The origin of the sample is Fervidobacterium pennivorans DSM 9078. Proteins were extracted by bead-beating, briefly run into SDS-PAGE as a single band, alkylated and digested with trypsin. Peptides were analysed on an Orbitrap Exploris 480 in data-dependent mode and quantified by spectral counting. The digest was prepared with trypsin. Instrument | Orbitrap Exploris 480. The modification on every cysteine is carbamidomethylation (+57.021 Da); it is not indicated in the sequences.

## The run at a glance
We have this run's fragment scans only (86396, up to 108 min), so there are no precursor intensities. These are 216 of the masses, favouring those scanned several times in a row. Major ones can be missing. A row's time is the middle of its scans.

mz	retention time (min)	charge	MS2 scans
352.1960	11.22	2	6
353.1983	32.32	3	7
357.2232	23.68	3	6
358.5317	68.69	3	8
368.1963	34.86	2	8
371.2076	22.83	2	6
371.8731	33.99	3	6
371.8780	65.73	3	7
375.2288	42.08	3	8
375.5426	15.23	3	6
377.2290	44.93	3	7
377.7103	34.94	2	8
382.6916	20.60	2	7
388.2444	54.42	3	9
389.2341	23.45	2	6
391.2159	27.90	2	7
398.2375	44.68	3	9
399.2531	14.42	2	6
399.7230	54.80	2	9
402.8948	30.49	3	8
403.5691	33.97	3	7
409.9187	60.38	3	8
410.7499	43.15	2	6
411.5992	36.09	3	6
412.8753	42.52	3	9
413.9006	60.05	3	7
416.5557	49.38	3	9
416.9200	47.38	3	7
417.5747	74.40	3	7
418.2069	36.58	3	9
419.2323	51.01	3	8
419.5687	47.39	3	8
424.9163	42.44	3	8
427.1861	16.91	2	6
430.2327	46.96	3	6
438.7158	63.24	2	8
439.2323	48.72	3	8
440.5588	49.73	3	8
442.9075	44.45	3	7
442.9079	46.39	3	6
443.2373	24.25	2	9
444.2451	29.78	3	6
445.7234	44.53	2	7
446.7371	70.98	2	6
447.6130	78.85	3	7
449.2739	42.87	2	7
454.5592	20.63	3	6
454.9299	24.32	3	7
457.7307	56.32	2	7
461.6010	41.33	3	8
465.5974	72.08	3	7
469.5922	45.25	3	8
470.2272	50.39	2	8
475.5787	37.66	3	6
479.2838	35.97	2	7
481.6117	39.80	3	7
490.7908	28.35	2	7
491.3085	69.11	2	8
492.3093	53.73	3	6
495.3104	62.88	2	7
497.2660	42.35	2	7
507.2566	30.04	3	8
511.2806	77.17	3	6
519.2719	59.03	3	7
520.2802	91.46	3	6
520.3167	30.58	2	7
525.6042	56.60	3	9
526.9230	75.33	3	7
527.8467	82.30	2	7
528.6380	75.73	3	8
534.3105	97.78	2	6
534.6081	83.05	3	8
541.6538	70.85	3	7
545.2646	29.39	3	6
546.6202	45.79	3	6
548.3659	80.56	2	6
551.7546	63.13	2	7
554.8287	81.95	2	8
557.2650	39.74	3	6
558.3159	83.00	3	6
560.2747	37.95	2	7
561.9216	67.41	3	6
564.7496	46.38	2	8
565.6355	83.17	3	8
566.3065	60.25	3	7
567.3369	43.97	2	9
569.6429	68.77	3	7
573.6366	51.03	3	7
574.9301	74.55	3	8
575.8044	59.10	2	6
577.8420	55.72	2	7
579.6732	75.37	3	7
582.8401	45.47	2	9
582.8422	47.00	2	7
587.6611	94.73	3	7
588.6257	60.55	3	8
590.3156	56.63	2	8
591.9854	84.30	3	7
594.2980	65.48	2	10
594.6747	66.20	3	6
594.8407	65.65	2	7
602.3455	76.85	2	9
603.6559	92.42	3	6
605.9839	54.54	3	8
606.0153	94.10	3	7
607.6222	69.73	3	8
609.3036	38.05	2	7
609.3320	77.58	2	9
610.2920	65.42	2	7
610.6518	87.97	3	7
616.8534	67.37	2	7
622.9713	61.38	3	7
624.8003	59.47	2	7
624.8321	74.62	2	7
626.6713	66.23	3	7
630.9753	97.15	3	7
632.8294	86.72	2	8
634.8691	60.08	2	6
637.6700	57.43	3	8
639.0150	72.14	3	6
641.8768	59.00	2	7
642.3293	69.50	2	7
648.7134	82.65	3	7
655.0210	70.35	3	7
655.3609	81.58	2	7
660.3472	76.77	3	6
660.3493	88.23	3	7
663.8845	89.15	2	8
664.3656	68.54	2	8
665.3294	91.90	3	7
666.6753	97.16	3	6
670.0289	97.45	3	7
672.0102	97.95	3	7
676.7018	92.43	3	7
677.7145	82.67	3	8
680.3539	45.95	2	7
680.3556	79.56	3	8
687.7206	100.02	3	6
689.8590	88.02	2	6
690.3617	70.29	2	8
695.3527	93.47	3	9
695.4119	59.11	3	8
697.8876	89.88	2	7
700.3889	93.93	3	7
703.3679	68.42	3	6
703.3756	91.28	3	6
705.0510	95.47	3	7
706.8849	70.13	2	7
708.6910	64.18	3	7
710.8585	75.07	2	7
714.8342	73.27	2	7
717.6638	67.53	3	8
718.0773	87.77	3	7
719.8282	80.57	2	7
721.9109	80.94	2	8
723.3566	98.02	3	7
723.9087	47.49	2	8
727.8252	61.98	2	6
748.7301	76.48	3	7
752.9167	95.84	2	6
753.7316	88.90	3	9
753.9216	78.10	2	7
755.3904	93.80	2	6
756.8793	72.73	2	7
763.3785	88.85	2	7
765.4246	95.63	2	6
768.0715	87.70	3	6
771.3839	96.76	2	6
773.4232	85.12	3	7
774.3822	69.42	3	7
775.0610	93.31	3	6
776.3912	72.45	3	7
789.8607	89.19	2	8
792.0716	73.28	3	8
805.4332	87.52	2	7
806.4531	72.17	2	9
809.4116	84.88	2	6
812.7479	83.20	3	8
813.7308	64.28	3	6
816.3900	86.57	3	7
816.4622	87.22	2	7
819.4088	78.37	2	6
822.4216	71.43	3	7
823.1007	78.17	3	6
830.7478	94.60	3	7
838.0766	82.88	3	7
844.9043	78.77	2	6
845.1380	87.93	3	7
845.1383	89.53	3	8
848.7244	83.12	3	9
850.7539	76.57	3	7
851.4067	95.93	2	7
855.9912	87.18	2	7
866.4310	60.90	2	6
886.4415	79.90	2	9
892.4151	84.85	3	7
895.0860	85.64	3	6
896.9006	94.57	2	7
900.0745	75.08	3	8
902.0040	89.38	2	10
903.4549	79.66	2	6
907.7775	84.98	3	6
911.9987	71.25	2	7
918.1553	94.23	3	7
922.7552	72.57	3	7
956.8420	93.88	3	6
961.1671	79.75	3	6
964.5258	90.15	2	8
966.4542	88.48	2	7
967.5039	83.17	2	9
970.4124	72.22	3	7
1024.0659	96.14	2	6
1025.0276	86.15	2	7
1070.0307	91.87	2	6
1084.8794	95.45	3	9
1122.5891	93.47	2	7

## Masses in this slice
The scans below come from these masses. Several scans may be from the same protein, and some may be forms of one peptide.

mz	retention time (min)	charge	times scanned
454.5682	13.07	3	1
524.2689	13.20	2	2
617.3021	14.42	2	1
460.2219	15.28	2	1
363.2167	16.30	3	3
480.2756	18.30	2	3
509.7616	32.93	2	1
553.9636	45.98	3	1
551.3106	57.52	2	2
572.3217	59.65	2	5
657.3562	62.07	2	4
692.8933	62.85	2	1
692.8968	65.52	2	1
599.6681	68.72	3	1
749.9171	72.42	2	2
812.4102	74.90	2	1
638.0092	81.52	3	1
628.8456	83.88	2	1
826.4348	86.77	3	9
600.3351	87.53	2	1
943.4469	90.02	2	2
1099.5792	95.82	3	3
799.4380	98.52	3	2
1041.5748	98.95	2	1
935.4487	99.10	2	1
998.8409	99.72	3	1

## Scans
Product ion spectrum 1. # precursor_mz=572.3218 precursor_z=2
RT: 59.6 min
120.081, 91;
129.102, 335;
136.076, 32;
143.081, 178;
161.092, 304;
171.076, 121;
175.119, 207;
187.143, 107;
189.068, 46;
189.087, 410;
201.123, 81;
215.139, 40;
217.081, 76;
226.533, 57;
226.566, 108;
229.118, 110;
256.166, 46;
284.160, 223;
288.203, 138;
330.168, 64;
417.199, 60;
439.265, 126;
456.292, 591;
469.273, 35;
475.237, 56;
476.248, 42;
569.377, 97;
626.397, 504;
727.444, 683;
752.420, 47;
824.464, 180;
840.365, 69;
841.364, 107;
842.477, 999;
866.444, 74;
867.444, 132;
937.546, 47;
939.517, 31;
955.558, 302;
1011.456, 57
Possible peptides:
* STIDTGLPAIR [weak]
* STIDTGLPALR [weak]
The sequence fits with Ile and with Leu.
Source protein: S-layer protein (Ferpe_1923, H9UEM9)
Fragment annotation (top candidate): 842.477 y8, 727.444 y7, 456.292 y4, 626.397 y6, 189.087 b2, 161.092 a2, 955.558 y9, 284.160 b3-H2O, 175.119 y1, 824.464 y8-H2O, 288.203 y2, 439.265 y4-NH3, 171.076 b2-H2O, 229.118 internal-ID, 187.143 internal-TI-CO, 569.377 y5, 201.123 internal-ID-CO, 217.081 internal-DT, 330.168 internal-TID, 417.199 b4, 937.546 y9-H2O, 215.139 internal-TI, 469.273 y9-H2O++

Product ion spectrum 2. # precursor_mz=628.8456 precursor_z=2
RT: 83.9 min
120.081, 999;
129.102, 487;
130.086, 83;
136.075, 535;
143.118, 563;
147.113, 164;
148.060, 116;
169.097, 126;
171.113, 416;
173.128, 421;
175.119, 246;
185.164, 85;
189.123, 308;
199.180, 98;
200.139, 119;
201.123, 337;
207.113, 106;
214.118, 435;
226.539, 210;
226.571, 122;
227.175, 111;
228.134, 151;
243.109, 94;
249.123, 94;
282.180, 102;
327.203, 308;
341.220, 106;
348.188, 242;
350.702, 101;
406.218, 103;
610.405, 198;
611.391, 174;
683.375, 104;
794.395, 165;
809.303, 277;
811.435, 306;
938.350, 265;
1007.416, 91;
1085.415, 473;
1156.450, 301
Possible peptides:
* VNLLENQVASLG [strong]
Source protein: S-layer protein (Ferpe_1923, H9UEM9)
Fragment annotation: 214.118 b2, 171.113 y2-H2O, 189.123 y2, 327.203 b3, 811.435 b7, 794.395 b7-NH3, 683.375 b6

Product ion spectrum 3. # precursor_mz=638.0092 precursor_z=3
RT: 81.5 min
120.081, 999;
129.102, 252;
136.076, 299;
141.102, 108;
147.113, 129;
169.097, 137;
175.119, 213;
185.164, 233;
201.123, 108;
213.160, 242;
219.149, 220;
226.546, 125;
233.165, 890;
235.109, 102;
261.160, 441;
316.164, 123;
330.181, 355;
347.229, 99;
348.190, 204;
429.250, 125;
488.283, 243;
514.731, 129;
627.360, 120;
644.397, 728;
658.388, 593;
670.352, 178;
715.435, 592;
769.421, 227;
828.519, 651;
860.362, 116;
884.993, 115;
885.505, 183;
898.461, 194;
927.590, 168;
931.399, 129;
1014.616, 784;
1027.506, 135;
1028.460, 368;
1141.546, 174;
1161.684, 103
Possible peptides:
* DVRVEAVEENLGILAER [very strong]
Source protein: S-layer protein (Ferpe_1923, H9UEM9)
Fragment annotation: 658.388 y6, 488.283 y4, 769.421 b7, 175.119 y1, 898.461 b8, 670.352 b6, 1141.546 b10, 1027.506 b9

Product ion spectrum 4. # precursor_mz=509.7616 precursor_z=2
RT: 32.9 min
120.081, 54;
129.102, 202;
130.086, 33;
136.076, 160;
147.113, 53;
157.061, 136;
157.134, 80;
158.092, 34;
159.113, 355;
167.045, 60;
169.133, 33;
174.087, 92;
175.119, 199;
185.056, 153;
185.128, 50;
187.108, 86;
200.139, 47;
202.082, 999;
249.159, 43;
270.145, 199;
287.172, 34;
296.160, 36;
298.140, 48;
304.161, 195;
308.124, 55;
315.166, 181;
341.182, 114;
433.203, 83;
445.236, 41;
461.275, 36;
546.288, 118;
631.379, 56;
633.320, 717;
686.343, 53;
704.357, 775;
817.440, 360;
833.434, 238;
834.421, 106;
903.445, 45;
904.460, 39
Possible peptides:
* SNLASLEER [very strong]
Source protein: S-layer protein (Ferpe_1923, H9UEM9)
Fragment annotation: 202.082 b2, 704.357 y6, 633.320 y5, 817.440 y7, 175.119 y1, 304.161 y2, 315.166 b3, 185.056 b2-NH3, 546.288 y4, 174.087 a2, 433.203 y3, 157.134 internal-LA-CO, 686.343 y6-H2O, 185.128 internal-LA, 298.140 b3-NH3, 287.172 a3, 158.092 y1-NH3

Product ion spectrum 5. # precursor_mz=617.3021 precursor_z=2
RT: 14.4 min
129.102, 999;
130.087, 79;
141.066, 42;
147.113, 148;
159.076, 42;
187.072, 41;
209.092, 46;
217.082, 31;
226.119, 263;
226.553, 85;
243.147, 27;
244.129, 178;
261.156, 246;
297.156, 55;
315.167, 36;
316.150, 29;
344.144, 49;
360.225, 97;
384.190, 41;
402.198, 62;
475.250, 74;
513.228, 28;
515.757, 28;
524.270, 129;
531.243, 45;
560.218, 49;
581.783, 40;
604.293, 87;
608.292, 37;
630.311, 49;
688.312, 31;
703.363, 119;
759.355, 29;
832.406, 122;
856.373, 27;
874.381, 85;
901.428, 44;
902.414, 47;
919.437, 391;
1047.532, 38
Possible peptides:
* ADKSEVEDVNK [very strong]
Source protein: S-layer protein (Ferpe_1923, H9UEM9)
Fragment annotation: 129.102 y1-H2O, 919.437 y8, 261.156 y2, 244.129 y2-NH3, 147.113 y1, 524.270 y9++, 832.406 y7, 703.363 y6, 360.225 y3, 604.293 y5, 874.381 b8, 130.087 y1-NH3, 475.250 y4, 402.198 b4, 297.156 b3-H2O, 344.144 internal-VED, 630.311 b6, 902.414 y8-NH3, 531.243 b5, 901.428 y8-H2O, 159.076 a2, 384.190 b4-H2O, 187.072 b2, 581.783 y10++, 1047.532 y9, 608.292 precursor-H2O++, 315.167 b3, 217.082 internal-SE, 316.150 internal-SEV, 759.355 b7, 515.757 y9-NH3++, 513.228 b5-H2O, 856.373 b8-H2O, 243.147 y2-H2O

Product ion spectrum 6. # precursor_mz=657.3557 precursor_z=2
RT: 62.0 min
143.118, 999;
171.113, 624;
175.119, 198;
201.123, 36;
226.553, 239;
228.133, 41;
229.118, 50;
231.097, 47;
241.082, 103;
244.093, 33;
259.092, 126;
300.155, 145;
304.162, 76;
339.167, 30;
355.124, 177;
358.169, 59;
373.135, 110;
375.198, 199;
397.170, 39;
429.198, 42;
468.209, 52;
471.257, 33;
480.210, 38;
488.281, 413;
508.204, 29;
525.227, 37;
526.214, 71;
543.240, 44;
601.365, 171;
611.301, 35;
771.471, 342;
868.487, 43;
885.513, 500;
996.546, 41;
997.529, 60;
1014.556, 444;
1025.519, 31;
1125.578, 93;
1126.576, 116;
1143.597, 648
Compared with scan 3, the neutral mass is about 598.31 Da lighter. Shared peaks include scan 3's y1 and y4. Shifted by that mass: scan 3's b7 to 171.113 (b2 here), b8 to 300.155 (b3 here), b9 to 429.198 (b4 here), b10 to 543.240 (b5 here).
Possible peptides:
* AVEENLGILAER [very strong]
Source protein: S-layer protein (Ferpe_1923, H9UEM9)
Fragment annotation: 143.118 a2, 1143.597 y10, 171.113 b2, 885.513 y8, 1014.556 y9, 488.281 y4, 771.471 y7, 375.198 y3, 175.119 y1, 355.124 internal-EEN-H2O, 601.365 y5, 300.155 b3, 259.092 internal-EE, 1126.576 y10-NH3, 373.135 internal-EEN, 241.082 internal-EE-H2O, 1125.578 y10-H2O, 304.162 y2, 526.214 b5-NH3, 997.529 y9-NH3, 358.169 y3-NH3, 229.118 internal-VE, 231.097 internal-EE-CO, 543.240 b5, 868.487 y8-NH3, 429.198 b4, 996.546 y9-H2O, 228.133 internal-NL, 525.227 b5-H2O, 201.123 internal-VE-CO, 244.093 internal-EN, 471.257 y4-NH3

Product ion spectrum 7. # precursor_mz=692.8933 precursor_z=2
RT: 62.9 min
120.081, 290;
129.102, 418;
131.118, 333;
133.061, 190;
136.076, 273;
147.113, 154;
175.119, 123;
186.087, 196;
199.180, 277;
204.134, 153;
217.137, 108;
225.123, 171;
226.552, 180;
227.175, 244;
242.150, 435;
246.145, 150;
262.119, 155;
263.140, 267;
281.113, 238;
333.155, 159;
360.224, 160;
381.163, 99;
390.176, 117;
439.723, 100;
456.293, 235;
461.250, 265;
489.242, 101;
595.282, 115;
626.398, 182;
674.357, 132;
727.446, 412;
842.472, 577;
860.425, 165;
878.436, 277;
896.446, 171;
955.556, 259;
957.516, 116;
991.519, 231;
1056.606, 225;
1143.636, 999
Possible peptides:
* IQSTIDTGLPAIR [weak]
* IQSTIDTGLPALR [weak]
The sequence fits with Ile and with Leu.
Source protein: S-layer protein (Ferpe_1923, H9UEM9)
Fragment annotation (top candidate): 1143.636 y11, 842.472 y8, 242.150 b2, 727.446 y7, 955.556 y9, 456.293 y4, 1056.606 y10, 626.398 y6, 225.123 b2-NH3, 175.119 y1

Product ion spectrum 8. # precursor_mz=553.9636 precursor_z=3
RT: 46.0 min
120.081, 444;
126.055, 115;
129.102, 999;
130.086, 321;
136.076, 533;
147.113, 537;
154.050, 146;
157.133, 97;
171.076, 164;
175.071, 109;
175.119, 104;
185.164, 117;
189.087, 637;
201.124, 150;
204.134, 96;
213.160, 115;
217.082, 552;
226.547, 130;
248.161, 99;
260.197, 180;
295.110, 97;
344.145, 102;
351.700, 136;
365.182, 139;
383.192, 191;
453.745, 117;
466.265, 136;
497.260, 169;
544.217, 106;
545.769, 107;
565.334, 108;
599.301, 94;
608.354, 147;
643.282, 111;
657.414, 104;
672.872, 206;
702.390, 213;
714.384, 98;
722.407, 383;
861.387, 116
Possible peptides:
* SEVEDVNKKLEELK [weak]
* SEVEEVNKKLDELK [very weak]
The evidence is split between these peptides.
Source protein: S-layer protein (Ferpe_1923, H9UEM9), if the peptide is right
Fragment annotation (top candidate): 129.102 y1-H2O, 189.087 a2, 217.082 b2, 147.113 y1, 722.407 y12++, 130.086 y1-NH3, 672.872 y11++, 260.197 y2, 608.354 y10++, 344.145 internal-VED

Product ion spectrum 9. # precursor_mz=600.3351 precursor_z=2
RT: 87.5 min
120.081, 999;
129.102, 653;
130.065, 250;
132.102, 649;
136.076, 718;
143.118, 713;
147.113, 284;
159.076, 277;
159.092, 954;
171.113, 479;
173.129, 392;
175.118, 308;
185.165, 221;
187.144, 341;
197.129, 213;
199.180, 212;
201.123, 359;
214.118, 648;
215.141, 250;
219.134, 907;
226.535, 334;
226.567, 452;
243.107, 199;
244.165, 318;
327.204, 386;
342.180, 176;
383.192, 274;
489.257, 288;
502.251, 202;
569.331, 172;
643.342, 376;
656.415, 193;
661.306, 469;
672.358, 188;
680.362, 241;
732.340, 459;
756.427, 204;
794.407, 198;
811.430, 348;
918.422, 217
Against scan 2, the neutral mass is about 57.02 Da lighter. The peaks in common include that scan's b2, b3 and b7. Moved by the same mass: that scan's y2 to 132.102 (y1 here).
Possible peptides:
* VNLLENQVASL [very strong]
Source protein: S-layer protein (Ferpe_1923, H9UEM9)
Fragment annotation: 219.134 y2, 132.102 y1, 214.118 b2, 327.204 b3, 201.123 y2-H2O, 811.430 b7, 794.407 b7-NH3, 342.180 internal-NQV, 569.331 b5

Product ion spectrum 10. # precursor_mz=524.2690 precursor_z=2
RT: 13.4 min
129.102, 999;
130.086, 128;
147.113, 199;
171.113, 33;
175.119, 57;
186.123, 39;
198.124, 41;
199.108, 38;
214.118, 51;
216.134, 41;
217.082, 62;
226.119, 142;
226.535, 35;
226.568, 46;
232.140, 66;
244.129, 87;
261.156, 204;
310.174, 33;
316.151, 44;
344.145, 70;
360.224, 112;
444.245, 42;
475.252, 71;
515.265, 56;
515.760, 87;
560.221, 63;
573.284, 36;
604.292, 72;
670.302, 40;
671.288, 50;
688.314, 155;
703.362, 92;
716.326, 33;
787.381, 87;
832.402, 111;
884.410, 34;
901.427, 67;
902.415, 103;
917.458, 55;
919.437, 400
Against scan 5, the neutral mass is about 186.07 Da lighter. Recurring here: scan 5's y1, y2, y3, y4, y5, y6, y7 and y8. Moved by the same mass: that scan's b4 to 216.134 (b2 here), b6 to 444.245 (b4 here), b7 to 573.284 (b5 here), b8 to 688.314 (b6 here).
Possible peptides:
* KSEVEDVNK [very strong]
Source protein: S-layer protein (Ferpe_1923, H9UEM9)
Fragment annotation: 129.102 y1-H2O, 919.437 y8, 261.156 y2, 147.113 y1, 688.314 b6, 130.086 y1-NH3, 360.224 y3, 832.402 y7, 902.415 y8-NH3, 703.362 y6, 244.129 y2-NH3, 515.760 precursor-NH3++, 787.381 b7, 604.292 y5, 475.252 y4, 344.145 internal-VED, 901.427 b8, 217.082 internal-SE, 515.265 precursor-H2O++, 214.118 internal-VN, 671.288 b6-NH3, 316.151 internal-SEV, 444.245 b4, 198.124 b2-H2O, 216.134 b2, 670.302 b6-H2O, 186.123 internal-VN-CO, 199.108 b2-NH3, 573.284 b5

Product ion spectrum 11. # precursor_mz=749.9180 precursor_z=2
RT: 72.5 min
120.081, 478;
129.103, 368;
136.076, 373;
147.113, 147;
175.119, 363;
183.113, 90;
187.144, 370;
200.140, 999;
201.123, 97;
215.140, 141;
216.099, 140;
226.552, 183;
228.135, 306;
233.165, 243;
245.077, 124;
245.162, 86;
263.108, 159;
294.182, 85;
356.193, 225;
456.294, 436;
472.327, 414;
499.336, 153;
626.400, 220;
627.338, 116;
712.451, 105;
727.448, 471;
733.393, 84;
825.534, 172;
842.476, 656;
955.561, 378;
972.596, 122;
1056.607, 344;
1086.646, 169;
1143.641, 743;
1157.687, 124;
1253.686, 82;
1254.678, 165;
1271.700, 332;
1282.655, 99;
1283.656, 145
Possible peptides:
* NIQSTIDTGLPAIR [weak]
* NIQSTIDTGLPALR [weak]
The sequence fits with Ile and with Leu.
Source protein: S-layer protein (Ferpe_1923, H9UEM9)
Fragment annotation (top candidate): 200.140 a2, 1143.641 y11, 842.476 y8, 727.448 y7, 456.294 y4, 955.561 y9, 187.144 internal-TI-CO, 175.119 y1, 1056.607 y10, 1271.700 y12, 228.135 b2, 356.193 b3, 626.400 y6, 1254.678 y12-NH3, 215.140 internal-TI, 216.099 internal-QS, 1253.686 y12-H2O

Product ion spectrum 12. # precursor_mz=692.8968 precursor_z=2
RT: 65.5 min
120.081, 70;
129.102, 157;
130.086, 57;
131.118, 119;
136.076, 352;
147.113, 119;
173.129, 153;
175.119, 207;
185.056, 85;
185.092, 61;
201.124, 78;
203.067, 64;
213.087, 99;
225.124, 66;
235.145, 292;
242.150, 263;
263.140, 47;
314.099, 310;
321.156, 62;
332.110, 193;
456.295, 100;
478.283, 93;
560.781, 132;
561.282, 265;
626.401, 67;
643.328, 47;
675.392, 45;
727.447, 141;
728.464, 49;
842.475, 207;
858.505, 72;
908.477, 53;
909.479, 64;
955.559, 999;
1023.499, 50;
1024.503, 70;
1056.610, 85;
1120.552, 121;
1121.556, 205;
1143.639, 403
Possible peptides:
* IQSTIDTGLPAIR [weak]
* IQSTIDTGLPALR [weak]
The sequence fits with Ile and with Leu.
Source protein: S-layer protein (Ferpe_1923, H9UEM9)
Fragment annotation (top candidate): 955.559 y9, 1143.639 y11, 242.150 b2, 842.475 y8, 175.119 y1, 727.447 y7, 456.295 y4, 478.283 y9++, 1056.610 y10, 626.401 y6, 225.124 b2-NH3

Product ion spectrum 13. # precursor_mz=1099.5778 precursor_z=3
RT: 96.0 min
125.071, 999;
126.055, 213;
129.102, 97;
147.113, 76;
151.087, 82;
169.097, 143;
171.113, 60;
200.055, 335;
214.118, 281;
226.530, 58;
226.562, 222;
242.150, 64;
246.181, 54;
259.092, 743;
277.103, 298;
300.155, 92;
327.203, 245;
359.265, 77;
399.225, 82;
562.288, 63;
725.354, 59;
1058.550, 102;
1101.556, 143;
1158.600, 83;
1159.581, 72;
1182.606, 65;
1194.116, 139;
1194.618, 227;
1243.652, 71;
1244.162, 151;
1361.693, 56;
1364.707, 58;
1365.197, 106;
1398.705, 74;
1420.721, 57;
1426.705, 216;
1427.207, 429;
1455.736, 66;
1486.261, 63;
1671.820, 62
Possible peptides:
* VNLLENQVASLGQIVEEVKADKSEVEDVNK [strong]
Source protein: S-layer protein (Ferpe_1923, H9UEM9)
Fragment annotation: 214.118 b2, 327.203 b3, 1194.618 y22++ isotope, 1244.162 y23++ isotope, 1194.116 y22++, 1365.197 y25++ isotope, 1058.550 y19++, 129.102 y1-H2O, 1158.600 y21++, 147.113 y1, 1243.652 y23++, 1364.707 y25++, 1420.721 y26-NH3++, 1361.693 y12

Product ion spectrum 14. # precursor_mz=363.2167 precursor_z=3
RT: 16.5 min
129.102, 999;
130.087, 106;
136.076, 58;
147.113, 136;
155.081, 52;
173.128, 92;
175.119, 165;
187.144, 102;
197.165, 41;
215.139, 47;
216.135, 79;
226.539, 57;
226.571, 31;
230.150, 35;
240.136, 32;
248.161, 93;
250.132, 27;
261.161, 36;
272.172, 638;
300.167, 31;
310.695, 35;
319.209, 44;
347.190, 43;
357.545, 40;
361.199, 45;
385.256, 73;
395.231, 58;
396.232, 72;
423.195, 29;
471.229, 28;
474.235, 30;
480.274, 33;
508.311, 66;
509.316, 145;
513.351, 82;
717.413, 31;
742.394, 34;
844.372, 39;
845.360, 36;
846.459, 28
Possible peptides:
* KLEELKAEK [strong]
Source protein: S-layer protein (Ferpe_1923, H9UEM9)
Fragment annotation: 129.102 y1-H2O, 147.113 y1, 130.087 y1-NH3, 347.190 y3, 357.545 precursor-NH3+++, 480.274 y8++, 717.413 y6, 846.459 y7

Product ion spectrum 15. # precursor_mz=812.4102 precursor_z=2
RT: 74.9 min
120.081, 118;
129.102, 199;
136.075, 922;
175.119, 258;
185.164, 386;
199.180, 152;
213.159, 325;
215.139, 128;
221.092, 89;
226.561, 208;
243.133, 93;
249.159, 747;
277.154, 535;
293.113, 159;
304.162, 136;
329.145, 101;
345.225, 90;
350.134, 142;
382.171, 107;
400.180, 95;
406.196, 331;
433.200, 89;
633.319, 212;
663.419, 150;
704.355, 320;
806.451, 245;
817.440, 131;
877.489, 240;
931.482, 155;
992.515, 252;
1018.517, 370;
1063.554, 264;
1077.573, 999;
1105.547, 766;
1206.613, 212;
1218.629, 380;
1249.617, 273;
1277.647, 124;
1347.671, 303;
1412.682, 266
Compared with scan 4, this peptide measures about 605.30 Da heavier. The peaks in common include scan 4's y1, y2, y3, y5, y6 and y7.
Possible peptides:
* LYELSSNLASLEER [strong]
Source protein: S-layer protein (Ferpe_1923, H9UEM9)
Fragment annotation: 136.075 immonium Y, 1105.547 y10, 249.159 a2, 277.154 b2, 1218.629 y11, 1018.517 y9, 406.196 b3, 704.355 y6, 1347.671 y12, 175.119 y1, 633.319 y5, 293.113 internal-YE, 931.482 y8, 304.162 y2, 817.440 y7, 215.139 internal-EL-CO, 243.133 internal-EL, 433.200 y3

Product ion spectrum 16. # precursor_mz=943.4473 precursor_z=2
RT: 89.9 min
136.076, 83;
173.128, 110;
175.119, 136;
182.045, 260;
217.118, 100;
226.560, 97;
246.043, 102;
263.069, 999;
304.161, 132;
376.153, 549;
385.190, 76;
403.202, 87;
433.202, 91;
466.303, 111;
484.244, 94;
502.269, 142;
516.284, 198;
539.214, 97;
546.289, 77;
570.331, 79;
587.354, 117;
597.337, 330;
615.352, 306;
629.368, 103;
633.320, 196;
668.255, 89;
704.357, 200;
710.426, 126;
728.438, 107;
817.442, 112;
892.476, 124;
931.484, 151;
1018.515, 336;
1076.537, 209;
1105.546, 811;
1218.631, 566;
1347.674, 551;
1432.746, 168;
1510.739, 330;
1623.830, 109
Relative to scan 15, this peptide measures about 262.07 Da heavier. Recurring here: that scan's y5, y6, y7, y8, y9, y10, y11 and y12. Shifted by that mass: that scan's b3 to 668.255 (b5 here).
Possible peptides:
* DM[Oxidation]LYELSSNLASLEER [very strong]
Source protein: S-layer protein (Ferpe_1923, H9UEM9)
Fragment annotation: 263.069 b2, 1105.546 y10, 1218.631 y11, 1347.674 y12, 376.153 b3, 1018.515 y9, 1510.739 y13, 704.357 y6, 633.320 y5, 931.484 y8, 175.119 y1, 304.161 y2, 817.442 y7, 1623.830 y14, 539.214 b4, 433.202 y3, 668.255 b5, 136.076 immonium Y, 546.289 y4

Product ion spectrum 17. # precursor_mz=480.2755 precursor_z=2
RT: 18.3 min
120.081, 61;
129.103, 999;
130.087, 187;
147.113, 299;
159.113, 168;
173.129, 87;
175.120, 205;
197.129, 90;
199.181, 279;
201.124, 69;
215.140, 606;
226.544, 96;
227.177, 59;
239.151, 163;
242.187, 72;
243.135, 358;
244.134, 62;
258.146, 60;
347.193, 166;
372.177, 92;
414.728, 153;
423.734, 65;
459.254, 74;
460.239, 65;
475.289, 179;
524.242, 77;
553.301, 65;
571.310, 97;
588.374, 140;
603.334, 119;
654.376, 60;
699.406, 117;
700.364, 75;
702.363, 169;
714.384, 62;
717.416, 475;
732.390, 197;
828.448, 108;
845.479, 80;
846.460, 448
Compared with scan 14, this peptide measures about 128.09 Da lighter. Recurring here: scan 14's y1, y3, y6 and y7.
Possible peptides:
* LEELKAEK [very strong]
Source protein: S-layer protein (Ferpe_1923, H9UEM9)
Fragment annotation: 129.103 y1-H2O, 215.140 a2, 717.416 y6, 846.460 y7, 243.135 b2, 147.113 y1, 130.087 y1-NH3, 475.289 y4, 347.193 y3, 414.728 y7-H2O++, 588.374 y5, 699.406 y6-H2O, 828.448 y7-H2O, 372.177 b3, 242.187 internal-LK, 423.734 y7++, 258.146 y2-H2O

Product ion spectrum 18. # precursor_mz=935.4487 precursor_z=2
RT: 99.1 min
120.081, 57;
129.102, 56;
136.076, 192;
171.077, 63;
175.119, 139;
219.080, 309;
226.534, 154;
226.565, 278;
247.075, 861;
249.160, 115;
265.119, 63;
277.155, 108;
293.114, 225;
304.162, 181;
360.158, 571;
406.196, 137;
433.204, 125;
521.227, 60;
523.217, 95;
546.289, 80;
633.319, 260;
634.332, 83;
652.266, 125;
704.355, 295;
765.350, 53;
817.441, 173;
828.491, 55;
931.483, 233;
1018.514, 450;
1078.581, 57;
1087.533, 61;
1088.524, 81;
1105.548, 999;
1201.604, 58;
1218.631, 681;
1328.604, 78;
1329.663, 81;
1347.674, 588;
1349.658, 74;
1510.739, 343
Compared with scan 16, this peptide measures about 16.00 Da lighter. Recurring here: that scan's y6, y7, y8, y9, y10, y11, y12 and y13. Shifted by that mass: that scan's b2 to 247.075, b3 to 360.158, b4 to 523.217, b5 to 652.266.
Possible peptides:
* DMLYELSSNLASLEER [very strong]
Source protein: S-layer protein (Ferpe_1923, H9UEM9)
Fragment annotation: 1105.548 y10, 247.075 b2, 1218.631 y11, 1347.674 y12, 360.158 b3, 1018.514 y9, 1510.739 y13, 219.080 a2, 704.355 y6, 633.319 y5, 931.483 y8, 293.114 internal-YE, 136.076 immonium Y, 304.162 y2, 817.441 y7, 175.119 y1, 406.196 internal-LYE, 652.266 b5, 433.204 y3, 249.160 internal-LY-CO, 277.155 internal-LY, 523.217 b4, 1088.524 y10-NH3, 1329.663 y12-H2O, 546.289 y4, 265.119 internal-YE-CO, 1087.533 y10-H2O, 1201.604 y11-NH3, 765.350 b6

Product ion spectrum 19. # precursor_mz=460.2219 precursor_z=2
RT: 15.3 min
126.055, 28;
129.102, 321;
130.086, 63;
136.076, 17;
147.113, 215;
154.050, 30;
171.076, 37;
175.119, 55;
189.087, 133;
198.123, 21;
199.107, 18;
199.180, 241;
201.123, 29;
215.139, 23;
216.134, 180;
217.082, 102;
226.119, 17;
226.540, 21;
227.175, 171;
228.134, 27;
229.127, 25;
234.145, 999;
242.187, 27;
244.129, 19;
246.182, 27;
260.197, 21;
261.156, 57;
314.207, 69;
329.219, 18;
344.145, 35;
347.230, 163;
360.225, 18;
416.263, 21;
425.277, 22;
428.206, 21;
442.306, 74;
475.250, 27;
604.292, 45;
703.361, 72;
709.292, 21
Relative to scan 10, the neutral mass is about 128.09 Da lighter. Shared peaks include scan 10's y1, y2, y3, y4, y5 and y6.
Possible peptides:
* SEVEDVNK [very strong]
Source protein: S-layer protein (Ferpe_1923, H9UEM9)
Fragment annotation: 129.102 y1-H2O, 147.113 y1, 189.087 a2, 217.082 b2, 703.361 y6, 130.086 y1-NH3, 261.156 y2, 604.292 y5, 344.145 internal-VED, 475.250 y4, 244.129 y2-NH3, 360.225 y3

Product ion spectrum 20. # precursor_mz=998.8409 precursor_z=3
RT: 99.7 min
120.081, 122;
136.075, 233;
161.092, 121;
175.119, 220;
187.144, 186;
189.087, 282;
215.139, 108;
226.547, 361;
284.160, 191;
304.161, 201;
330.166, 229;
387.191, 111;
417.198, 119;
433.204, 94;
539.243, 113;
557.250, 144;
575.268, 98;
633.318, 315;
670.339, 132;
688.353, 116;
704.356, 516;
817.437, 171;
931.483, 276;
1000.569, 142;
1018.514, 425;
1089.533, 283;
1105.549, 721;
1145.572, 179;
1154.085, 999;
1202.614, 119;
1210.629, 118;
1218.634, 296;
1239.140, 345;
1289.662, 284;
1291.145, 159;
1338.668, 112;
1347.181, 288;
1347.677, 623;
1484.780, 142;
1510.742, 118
Compared with scan 18, the neutral mass is about 1124.62 Da heavier. Recurring here: scan 18's y6, y7, y8, y9, y10, y11, y12 and y13. Moved by the same mass: that scan's b3 to 1484.780 (b14 here).
Possible peptides:
* STIDTGLPAIRDMLYELSSNLASLEER [very strong]
Source protein: S-layer protein (Ferpe_1923, H9UEM9)
Fragment annotation: 1154.085 y20++, 1105.549 y10, 1347.677 y12, 704.356 y6, 1018.514 y9, 1239.140 y22++, 633.318 y5, 1218.634 y11, 1347.181 y24++, 1289.662 y23++, 1089.533 b20++, 189.087 b2, 931.483 y8, 136.075 immonium Y, 330.166 internal-TID, 175.119 y1, 304.161 y2, 284.160 b3-H2O, 187.144 internal-TI-CO, 1145.572 y20-NH3++, 817.437 y7, 557.250 b6-H2O, 1484.780 b14, 670.339 b7-H2O, 161.092 a2, 417.198 b4, 1210.629 y21++, 1510.742 y13, 688.353 b7, 1338.668 y24-NH3++, 215.139 internal-TI, 575.268 b6, 433.204 y3

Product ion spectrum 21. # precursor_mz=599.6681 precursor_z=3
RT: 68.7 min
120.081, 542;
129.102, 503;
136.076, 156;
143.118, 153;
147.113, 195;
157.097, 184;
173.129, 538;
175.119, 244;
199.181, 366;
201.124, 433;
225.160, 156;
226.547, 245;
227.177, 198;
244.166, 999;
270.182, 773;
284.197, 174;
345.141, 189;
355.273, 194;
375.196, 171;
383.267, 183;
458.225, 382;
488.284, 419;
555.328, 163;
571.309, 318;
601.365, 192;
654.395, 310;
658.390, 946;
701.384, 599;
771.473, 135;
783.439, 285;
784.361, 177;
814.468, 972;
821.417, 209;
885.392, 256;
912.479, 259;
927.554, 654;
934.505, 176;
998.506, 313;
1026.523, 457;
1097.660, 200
Against scan 3, this peptide measures about 115.02 Da lighter. The peaks in common include scan 3's y1, y4 and y6. Moved by the same mass: that scan's b6 to 555.328 (b5 here), b7 to 654.395 (b6 here), b8 to 783.439 (b7 here), b9 to 912.479 (b8 here), b10 to 1026.523 (b9 here).
Possible peptides:
* VRVEAVEENLGILAER [very strong]
Source protein: S-layer protein (Ferpe_1923, H9UEM9)
Fragment annotation: 658.390 y6, 120.081 b2-NH3++, 1026.523 b9, 488.284 y4, 654.395 b6, 783.439 b7, 912.479 b8, 175.119 y1, 601.365 y5, 284.197 internal-LGI, 375.196 y3, 555.328 b5, 771.473 y7

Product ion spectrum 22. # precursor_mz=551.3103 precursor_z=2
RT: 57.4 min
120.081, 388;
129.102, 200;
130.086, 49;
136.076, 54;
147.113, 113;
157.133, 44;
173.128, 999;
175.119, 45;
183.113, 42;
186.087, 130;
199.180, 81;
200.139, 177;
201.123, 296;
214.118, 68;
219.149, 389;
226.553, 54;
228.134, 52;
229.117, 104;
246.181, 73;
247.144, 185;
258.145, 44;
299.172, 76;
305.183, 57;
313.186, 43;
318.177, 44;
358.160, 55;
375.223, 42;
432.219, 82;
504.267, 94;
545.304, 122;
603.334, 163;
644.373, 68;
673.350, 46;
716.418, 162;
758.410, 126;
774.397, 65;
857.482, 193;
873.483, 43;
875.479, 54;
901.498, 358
Possible peptides:
* SLGQIVEEVK [very strong]
Source protein: S-layer protein (Ferpe_1923, H9UEM9)
Fragment annotation: 173.128 a2, 901.498 y8, 201.123 b2, 129.102 y1-H2O, 603.334 y5, 716.418 y6, 186.087 internal-GQ, 147.113 y1, 229.117 internal-VE, 504.267 y4, 299.172 internal-LGQ, 246.181 y2, 358.160 internal-VEE, 130.086 y1-NH3, 258.145 b3, 183.113 b2-H2O, 375.223 y3

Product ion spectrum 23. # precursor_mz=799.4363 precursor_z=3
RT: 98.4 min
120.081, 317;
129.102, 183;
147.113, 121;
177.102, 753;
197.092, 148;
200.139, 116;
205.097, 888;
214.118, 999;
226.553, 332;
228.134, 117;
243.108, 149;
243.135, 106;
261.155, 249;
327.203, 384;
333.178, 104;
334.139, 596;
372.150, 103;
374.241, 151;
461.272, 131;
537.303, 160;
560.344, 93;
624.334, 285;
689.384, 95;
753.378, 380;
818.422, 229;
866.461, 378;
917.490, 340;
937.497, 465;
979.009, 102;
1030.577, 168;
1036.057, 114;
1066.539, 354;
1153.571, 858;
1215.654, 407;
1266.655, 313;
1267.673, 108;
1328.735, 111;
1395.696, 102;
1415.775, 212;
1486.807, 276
Compared with scan 13, the neutral mass is about 900.42 Da lighter. Shared peaks include that scan's b2, b3 and y1. Shifted by that mass: scan 13's y12 to 461.272 (y4 here).
Possible peptides:
* VNLLENQVASLGQIVEEVKADK [very strong]
Source protein: S-layer protein (Ferpe_1923, H9UEM9)
Fragment annotation: 214.118 b2, 1215.654 y11, 327.203 b3, 917.490 y8, 1486.807 y14, 818.422 y7, 1415.775 y13, 129.102 y1-H2O, 1030.577 y9, 197.092 b2-NH3, 461.272 y4, 147.113 y1, 1328.735 y12, 333.178 y3, 372.150 internal-ENQ, 979.009 y18++, 689.384 y6, 560.344 y5
Probably mixed in: GFELSEAIESYLNK [z=2] - 205.097 b2, 261.155 y2, 334.139 b3, 374.241 y3, 537.303 y4, 624.334 y5, 753.378 y6, 866.461 y7, 937.497 y8, 1066.539 y9, 1153.571 y10, 1266.655 y11, 1395.696 y12

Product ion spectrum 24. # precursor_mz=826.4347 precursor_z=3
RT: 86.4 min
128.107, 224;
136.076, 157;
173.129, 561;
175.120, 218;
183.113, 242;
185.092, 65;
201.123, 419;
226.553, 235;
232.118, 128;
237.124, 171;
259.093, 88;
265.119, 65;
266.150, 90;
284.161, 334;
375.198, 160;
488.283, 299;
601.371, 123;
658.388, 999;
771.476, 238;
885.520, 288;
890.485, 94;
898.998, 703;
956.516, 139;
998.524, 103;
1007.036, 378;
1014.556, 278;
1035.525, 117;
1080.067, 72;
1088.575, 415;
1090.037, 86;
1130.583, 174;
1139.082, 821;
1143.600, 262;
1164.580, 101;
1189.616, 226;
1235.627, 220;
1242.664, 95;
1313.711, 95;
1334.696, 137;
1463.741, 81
Against scan 3, the neutral mass is about 565.28 Da heavier. The peaks in common include that scan's y1, y4 and y6. Shifted by that mass: scan 3's b6 to 1235.627 (b11 here), b7 to 1334.696 (b12 here), b8 to 1463.741 (b13 here).
Possible peptides:
* VTTYTDVRVEAVEENLGILAER [very strong]
Source protein: S-layer protein (Ferpe_1923, H9UEM9)
Fragment annotation: 658.388 y6, 1139.082 y20++, 898.998 y16++, 173.129 a2, 201.123 b2, 1088.575 y19++, 1007.036 y18++, 284.161 b3-H2O, 488.283 y4, 885.520 y8, 1014.556 y9, 1143.600 y10, 183.113 b2-H2O, 771.476 y7, 1189.616 y21++, 1235.627 b11, 175.120 y1, 1130.583 y20-NH3++, 237.124 internal-TY-CO, 375.198 y3, 136.076 immonium Y, 956.516 y17++, 1334.696 b12, 601.371 y5, 998.524 y18-NH3++, 1164.580 b10, 1242.664 y11, 1313.711 y12, 890.485 y16-NH3++, 259.093 internal-EE, 1463.741 b13, 1080.067 y19-NH3++, 265.119 internal-TY

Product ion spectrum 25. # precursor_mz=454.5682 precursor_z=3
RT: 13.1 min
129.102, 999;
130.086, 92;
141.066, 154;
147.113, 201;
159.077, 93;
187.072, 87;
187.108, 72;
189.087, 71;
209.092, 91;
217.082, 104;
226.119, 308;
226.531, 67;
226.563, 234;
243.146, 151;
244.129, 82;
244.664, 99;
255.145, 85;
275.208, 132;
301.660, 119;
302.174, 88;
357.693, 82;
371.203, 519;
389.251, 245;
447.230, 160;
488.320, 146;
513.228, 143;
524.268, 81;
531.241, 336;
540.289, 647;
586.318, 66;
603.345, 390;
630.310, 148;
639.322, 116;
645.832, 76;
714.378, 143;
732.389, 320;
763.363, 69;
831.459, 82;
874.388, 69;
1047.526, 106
Compared with scan 5, this peptide measures about 128.09 Da heavier. The peaks in common include that scan's b2, b5, b6 and y1. Moved by the same mass: that scan's y2 to 389.251 (y3 here), y3 to 488.320 (y4 here), y4 to 603.345 (y5 here), y5 to 732.389 (y6 here), y6 to 831.459 (y7 here).
Possible peptides:
* ADKSEVEDVNKK [very strong]
Source protein: S-layer protein (Ferpe_1923, H9UEM9)
Fragment annotation: 129.102 y1-H2O, 603.345 y5, 531.241 b5, 732.389 y6, 389.251 y3, 147.113 y1, 243.146 internal-NK, 630.310 b6, 488.320 y4, 714.378 y6-H2O, 513.228 b5-H2O, 275.208 y2, 1047.526 y9, 217.082 internal-SE, 244.664 y4++, 159.077 a2, 130.086 y1-NH3, 302.174 y5++, 187.072 b2, 831.459 y7, 357.693 y6-H2O++, 244.129 internal-DK, 524.268 y9++, 645.832 y11++, 189.087 internal-SE-CO, 586.318 y5-NH3

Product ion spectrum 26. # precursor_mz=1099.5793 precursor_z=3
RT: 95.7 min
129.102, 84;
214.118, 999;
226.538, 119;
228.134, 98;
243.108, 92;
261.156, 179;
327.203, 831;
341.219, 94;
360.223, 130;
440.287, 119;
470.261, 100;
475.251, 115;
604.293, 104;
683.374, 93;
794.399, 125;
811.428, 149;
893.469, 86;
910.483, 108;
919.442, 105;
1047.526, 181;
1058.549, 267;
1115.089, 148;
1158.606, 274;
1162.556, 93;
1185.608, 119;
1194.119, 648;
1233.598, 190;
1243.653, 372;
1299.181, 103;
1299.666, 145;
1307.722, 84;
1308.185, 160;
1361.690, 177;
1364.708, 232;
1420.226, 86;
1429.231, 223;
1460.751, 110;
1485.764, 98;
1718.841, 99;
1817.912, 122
The same precursor as scan 13 and at about the same time. Shared peaks include that scan's b2, b3, y12, y19++, y21++, y22++, y23++ and y25++.
Possible peptides:
* VNLLENQVASLGQIVEEVKADKSEVEDVNK [very strong]
Source protein: S-layer protein (Ferpe_1923, H9UEM9)
Fragment annotation: 214.118 b2, 327.203 b3, 1194.119 y22++, 1243.653 y23++, 1158.606 y21++, 1058.549 y19++, 1364.708 y25++, 1429.231 y26++, 1233.598 y11, 1047.526 y9, 261.156 y2, 1361.690 y12, 811.428 b7, 1115.089 y20++, 360.223 y3, 794.399 b7-NH3, 1817.912 y16, 440.287 b4, 1185.608 y22-NH3++, 475.251 y4, 1460.751 y13, 919.442 y8, 604.293 y5, 1299.181 y24-NH3++, 470.261 internal-NLLE, 1718.841 y15, 1485.764 y27++, 228.134 internal-NL, 341.219 internal-NLL, 683.374 b6, 1162.556 y10, 243.108 internal-NQ, 1420.226 y26-H2O++, 893.469 b8-NH3, 129.102 y1-H2O

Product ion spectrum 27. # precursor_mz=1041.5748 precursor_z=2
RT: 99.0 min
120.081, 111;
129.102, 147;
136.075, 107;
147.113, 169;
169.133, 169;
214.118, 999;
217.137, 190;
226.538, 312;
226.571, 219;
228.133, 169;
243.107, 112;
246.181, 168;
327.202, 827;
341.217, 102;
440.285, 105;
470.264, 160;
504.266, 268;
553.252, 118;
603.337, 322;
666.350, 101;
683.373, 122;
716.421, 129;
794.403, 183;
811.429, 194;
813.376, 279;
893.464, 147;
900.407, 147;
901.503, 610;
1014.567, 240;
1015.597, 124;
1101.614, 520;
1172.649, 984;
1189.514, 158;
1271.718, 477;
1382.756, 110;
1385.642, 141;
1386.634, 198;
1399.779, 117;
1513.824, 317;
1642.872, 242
Relative to scan 23, the neutral mass is about 314.15 Da lighter. Shared peaks include scan 23's b2, b3 and y1. Shifted by that mass: scan 23's y7 to 504.266 (y4 here), y8 to 603.337 (y5 here), y9 to 716.421 (y6 here), y11 to 901.503 (y8 here), y13 to 1101.614 (y10 here).
Possible peptides:
* VNLLENQVASLGQIVEEVK [very strong]
Source protein: S-layer protein (Ferpe_1923, H9UEM9)
Fragment annotation: 214.118 b2, 1172.649 y11, 327.202 b3, 901.503 y8, 1101.614 y10, 1271.718 y12, 603.337 y5, 1513.824 y14, 504.266 y4, 1642.872 y15, 811.429 b7, 794.403 b7-NH3, 228.133 internal-NL, 147.113 y1, 246.181 y2, 470.264 internal-NLLE, 129.102 y1-H2O, 893.464 b8-NH3, 716.421 y6, 683.373 b6, 1399.779 y13, 243.107 internal-NQ, 1382.756 y13-NH3, 440.285 b4, 341.217 internal-NLL, 666.350 b6-NH3

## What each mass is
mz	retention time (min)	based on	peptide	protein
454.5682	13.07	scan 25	ADKSEVEDVNKK	S-layer protein (H9UEM9)
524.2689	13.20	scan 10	KSEVEDVNK	S-layer protein (H9UEM9)
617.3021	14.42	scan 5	ADKSEVEDVNK	S-layer protein (H9UEM9)
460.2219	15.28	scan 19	SEVEDVNK	S-layer protein (H9UEM9)
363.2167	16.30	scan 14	KLEELKAEK	S-layer protein (H9UEM9)
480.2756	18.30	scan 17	LEELKAEK	S-layer protein (H9UEM9)
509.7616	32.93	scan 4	SNLASLEER	S-layer protein (H9UEM9)
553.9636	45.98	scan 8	SEVEDVNKKLEELK (uncertain)	S-layer protein (H9UEM9), if the peptide is right
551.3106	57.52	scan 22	SLGQIVEEVK	S-layer protein (H9UEM9)
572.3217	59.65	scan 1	STIDTGLPAIR (I or L uncertain)	S-layer protein (H9UEM9)
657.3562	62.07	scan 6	AVEENLGILAER	S-layer protein (H9UEM9)
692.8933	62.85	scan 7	IQSTIDTGLPAIR (I or L uncertain)	S-layer protein (H9UEM9)
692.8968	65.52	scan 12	IQSTIDTGLPAIR (I or L uncertain)	S-layer protein (H9UEM9)
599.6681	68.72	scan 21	VRVEAVEENLGILAER	S-layer protein (H9UEM9)
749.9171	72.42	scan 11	NIQSTIDTGLPAIR (I or L uncertain)	S-layer protein (H9UEM9)
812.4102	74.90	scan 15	LYELSSNLASLEER	S-layer protein (H9UEM9)
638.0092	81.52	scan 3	DVRVEAVEENLGILAER	S-layer protein (H9UEM9)
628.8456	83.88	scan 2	VNLLENQVASLG	S-layer protein (H9UEM9)
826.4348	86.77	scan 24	VTTYTDVRVEAVEENLGILAER	S-layer protein (H9UEM9)
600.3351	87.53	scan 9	VNLLENQVASL	S-layer protein (H9UEM9)
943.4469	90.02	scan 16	DM[Oxidation]LYELSSNLASLEER	S-layer protein (H9UEM9)
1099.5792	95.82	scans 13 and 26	VNLLENQVASLGQIVEEVKADKSEVEDVNK	S-layer protein (H9UEM9)
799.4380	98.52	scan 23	VNLLENQVASLGQIVEEVKADK	S-layer protein (H9UEM9)
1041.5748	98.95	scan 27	VNLLENQVASLGQIVEEVK	S-layer protein (H9UEM9)
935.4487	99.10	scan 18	DMLYELSSNLASLEER	S-layer protein (H9UEM9)
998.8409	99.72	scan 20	STIDTGLPAIRDMLYELSSNLASLEER	S-layer protein (H9UEM9)

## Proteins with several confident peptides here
- Scans 1, 2, 3, 4, 5, 6, 7, 9, 10, 11, 12, 13, 14, 15, 16, 17, 18, 19, 20, 21, 22, 23, 24, 25, 26 and 27: 23 peptides of S-layer protein (Ferpe_1923, H9UEM9). These scans cover residues 307-397 of its 429 residues. Scan 8 may belong here too.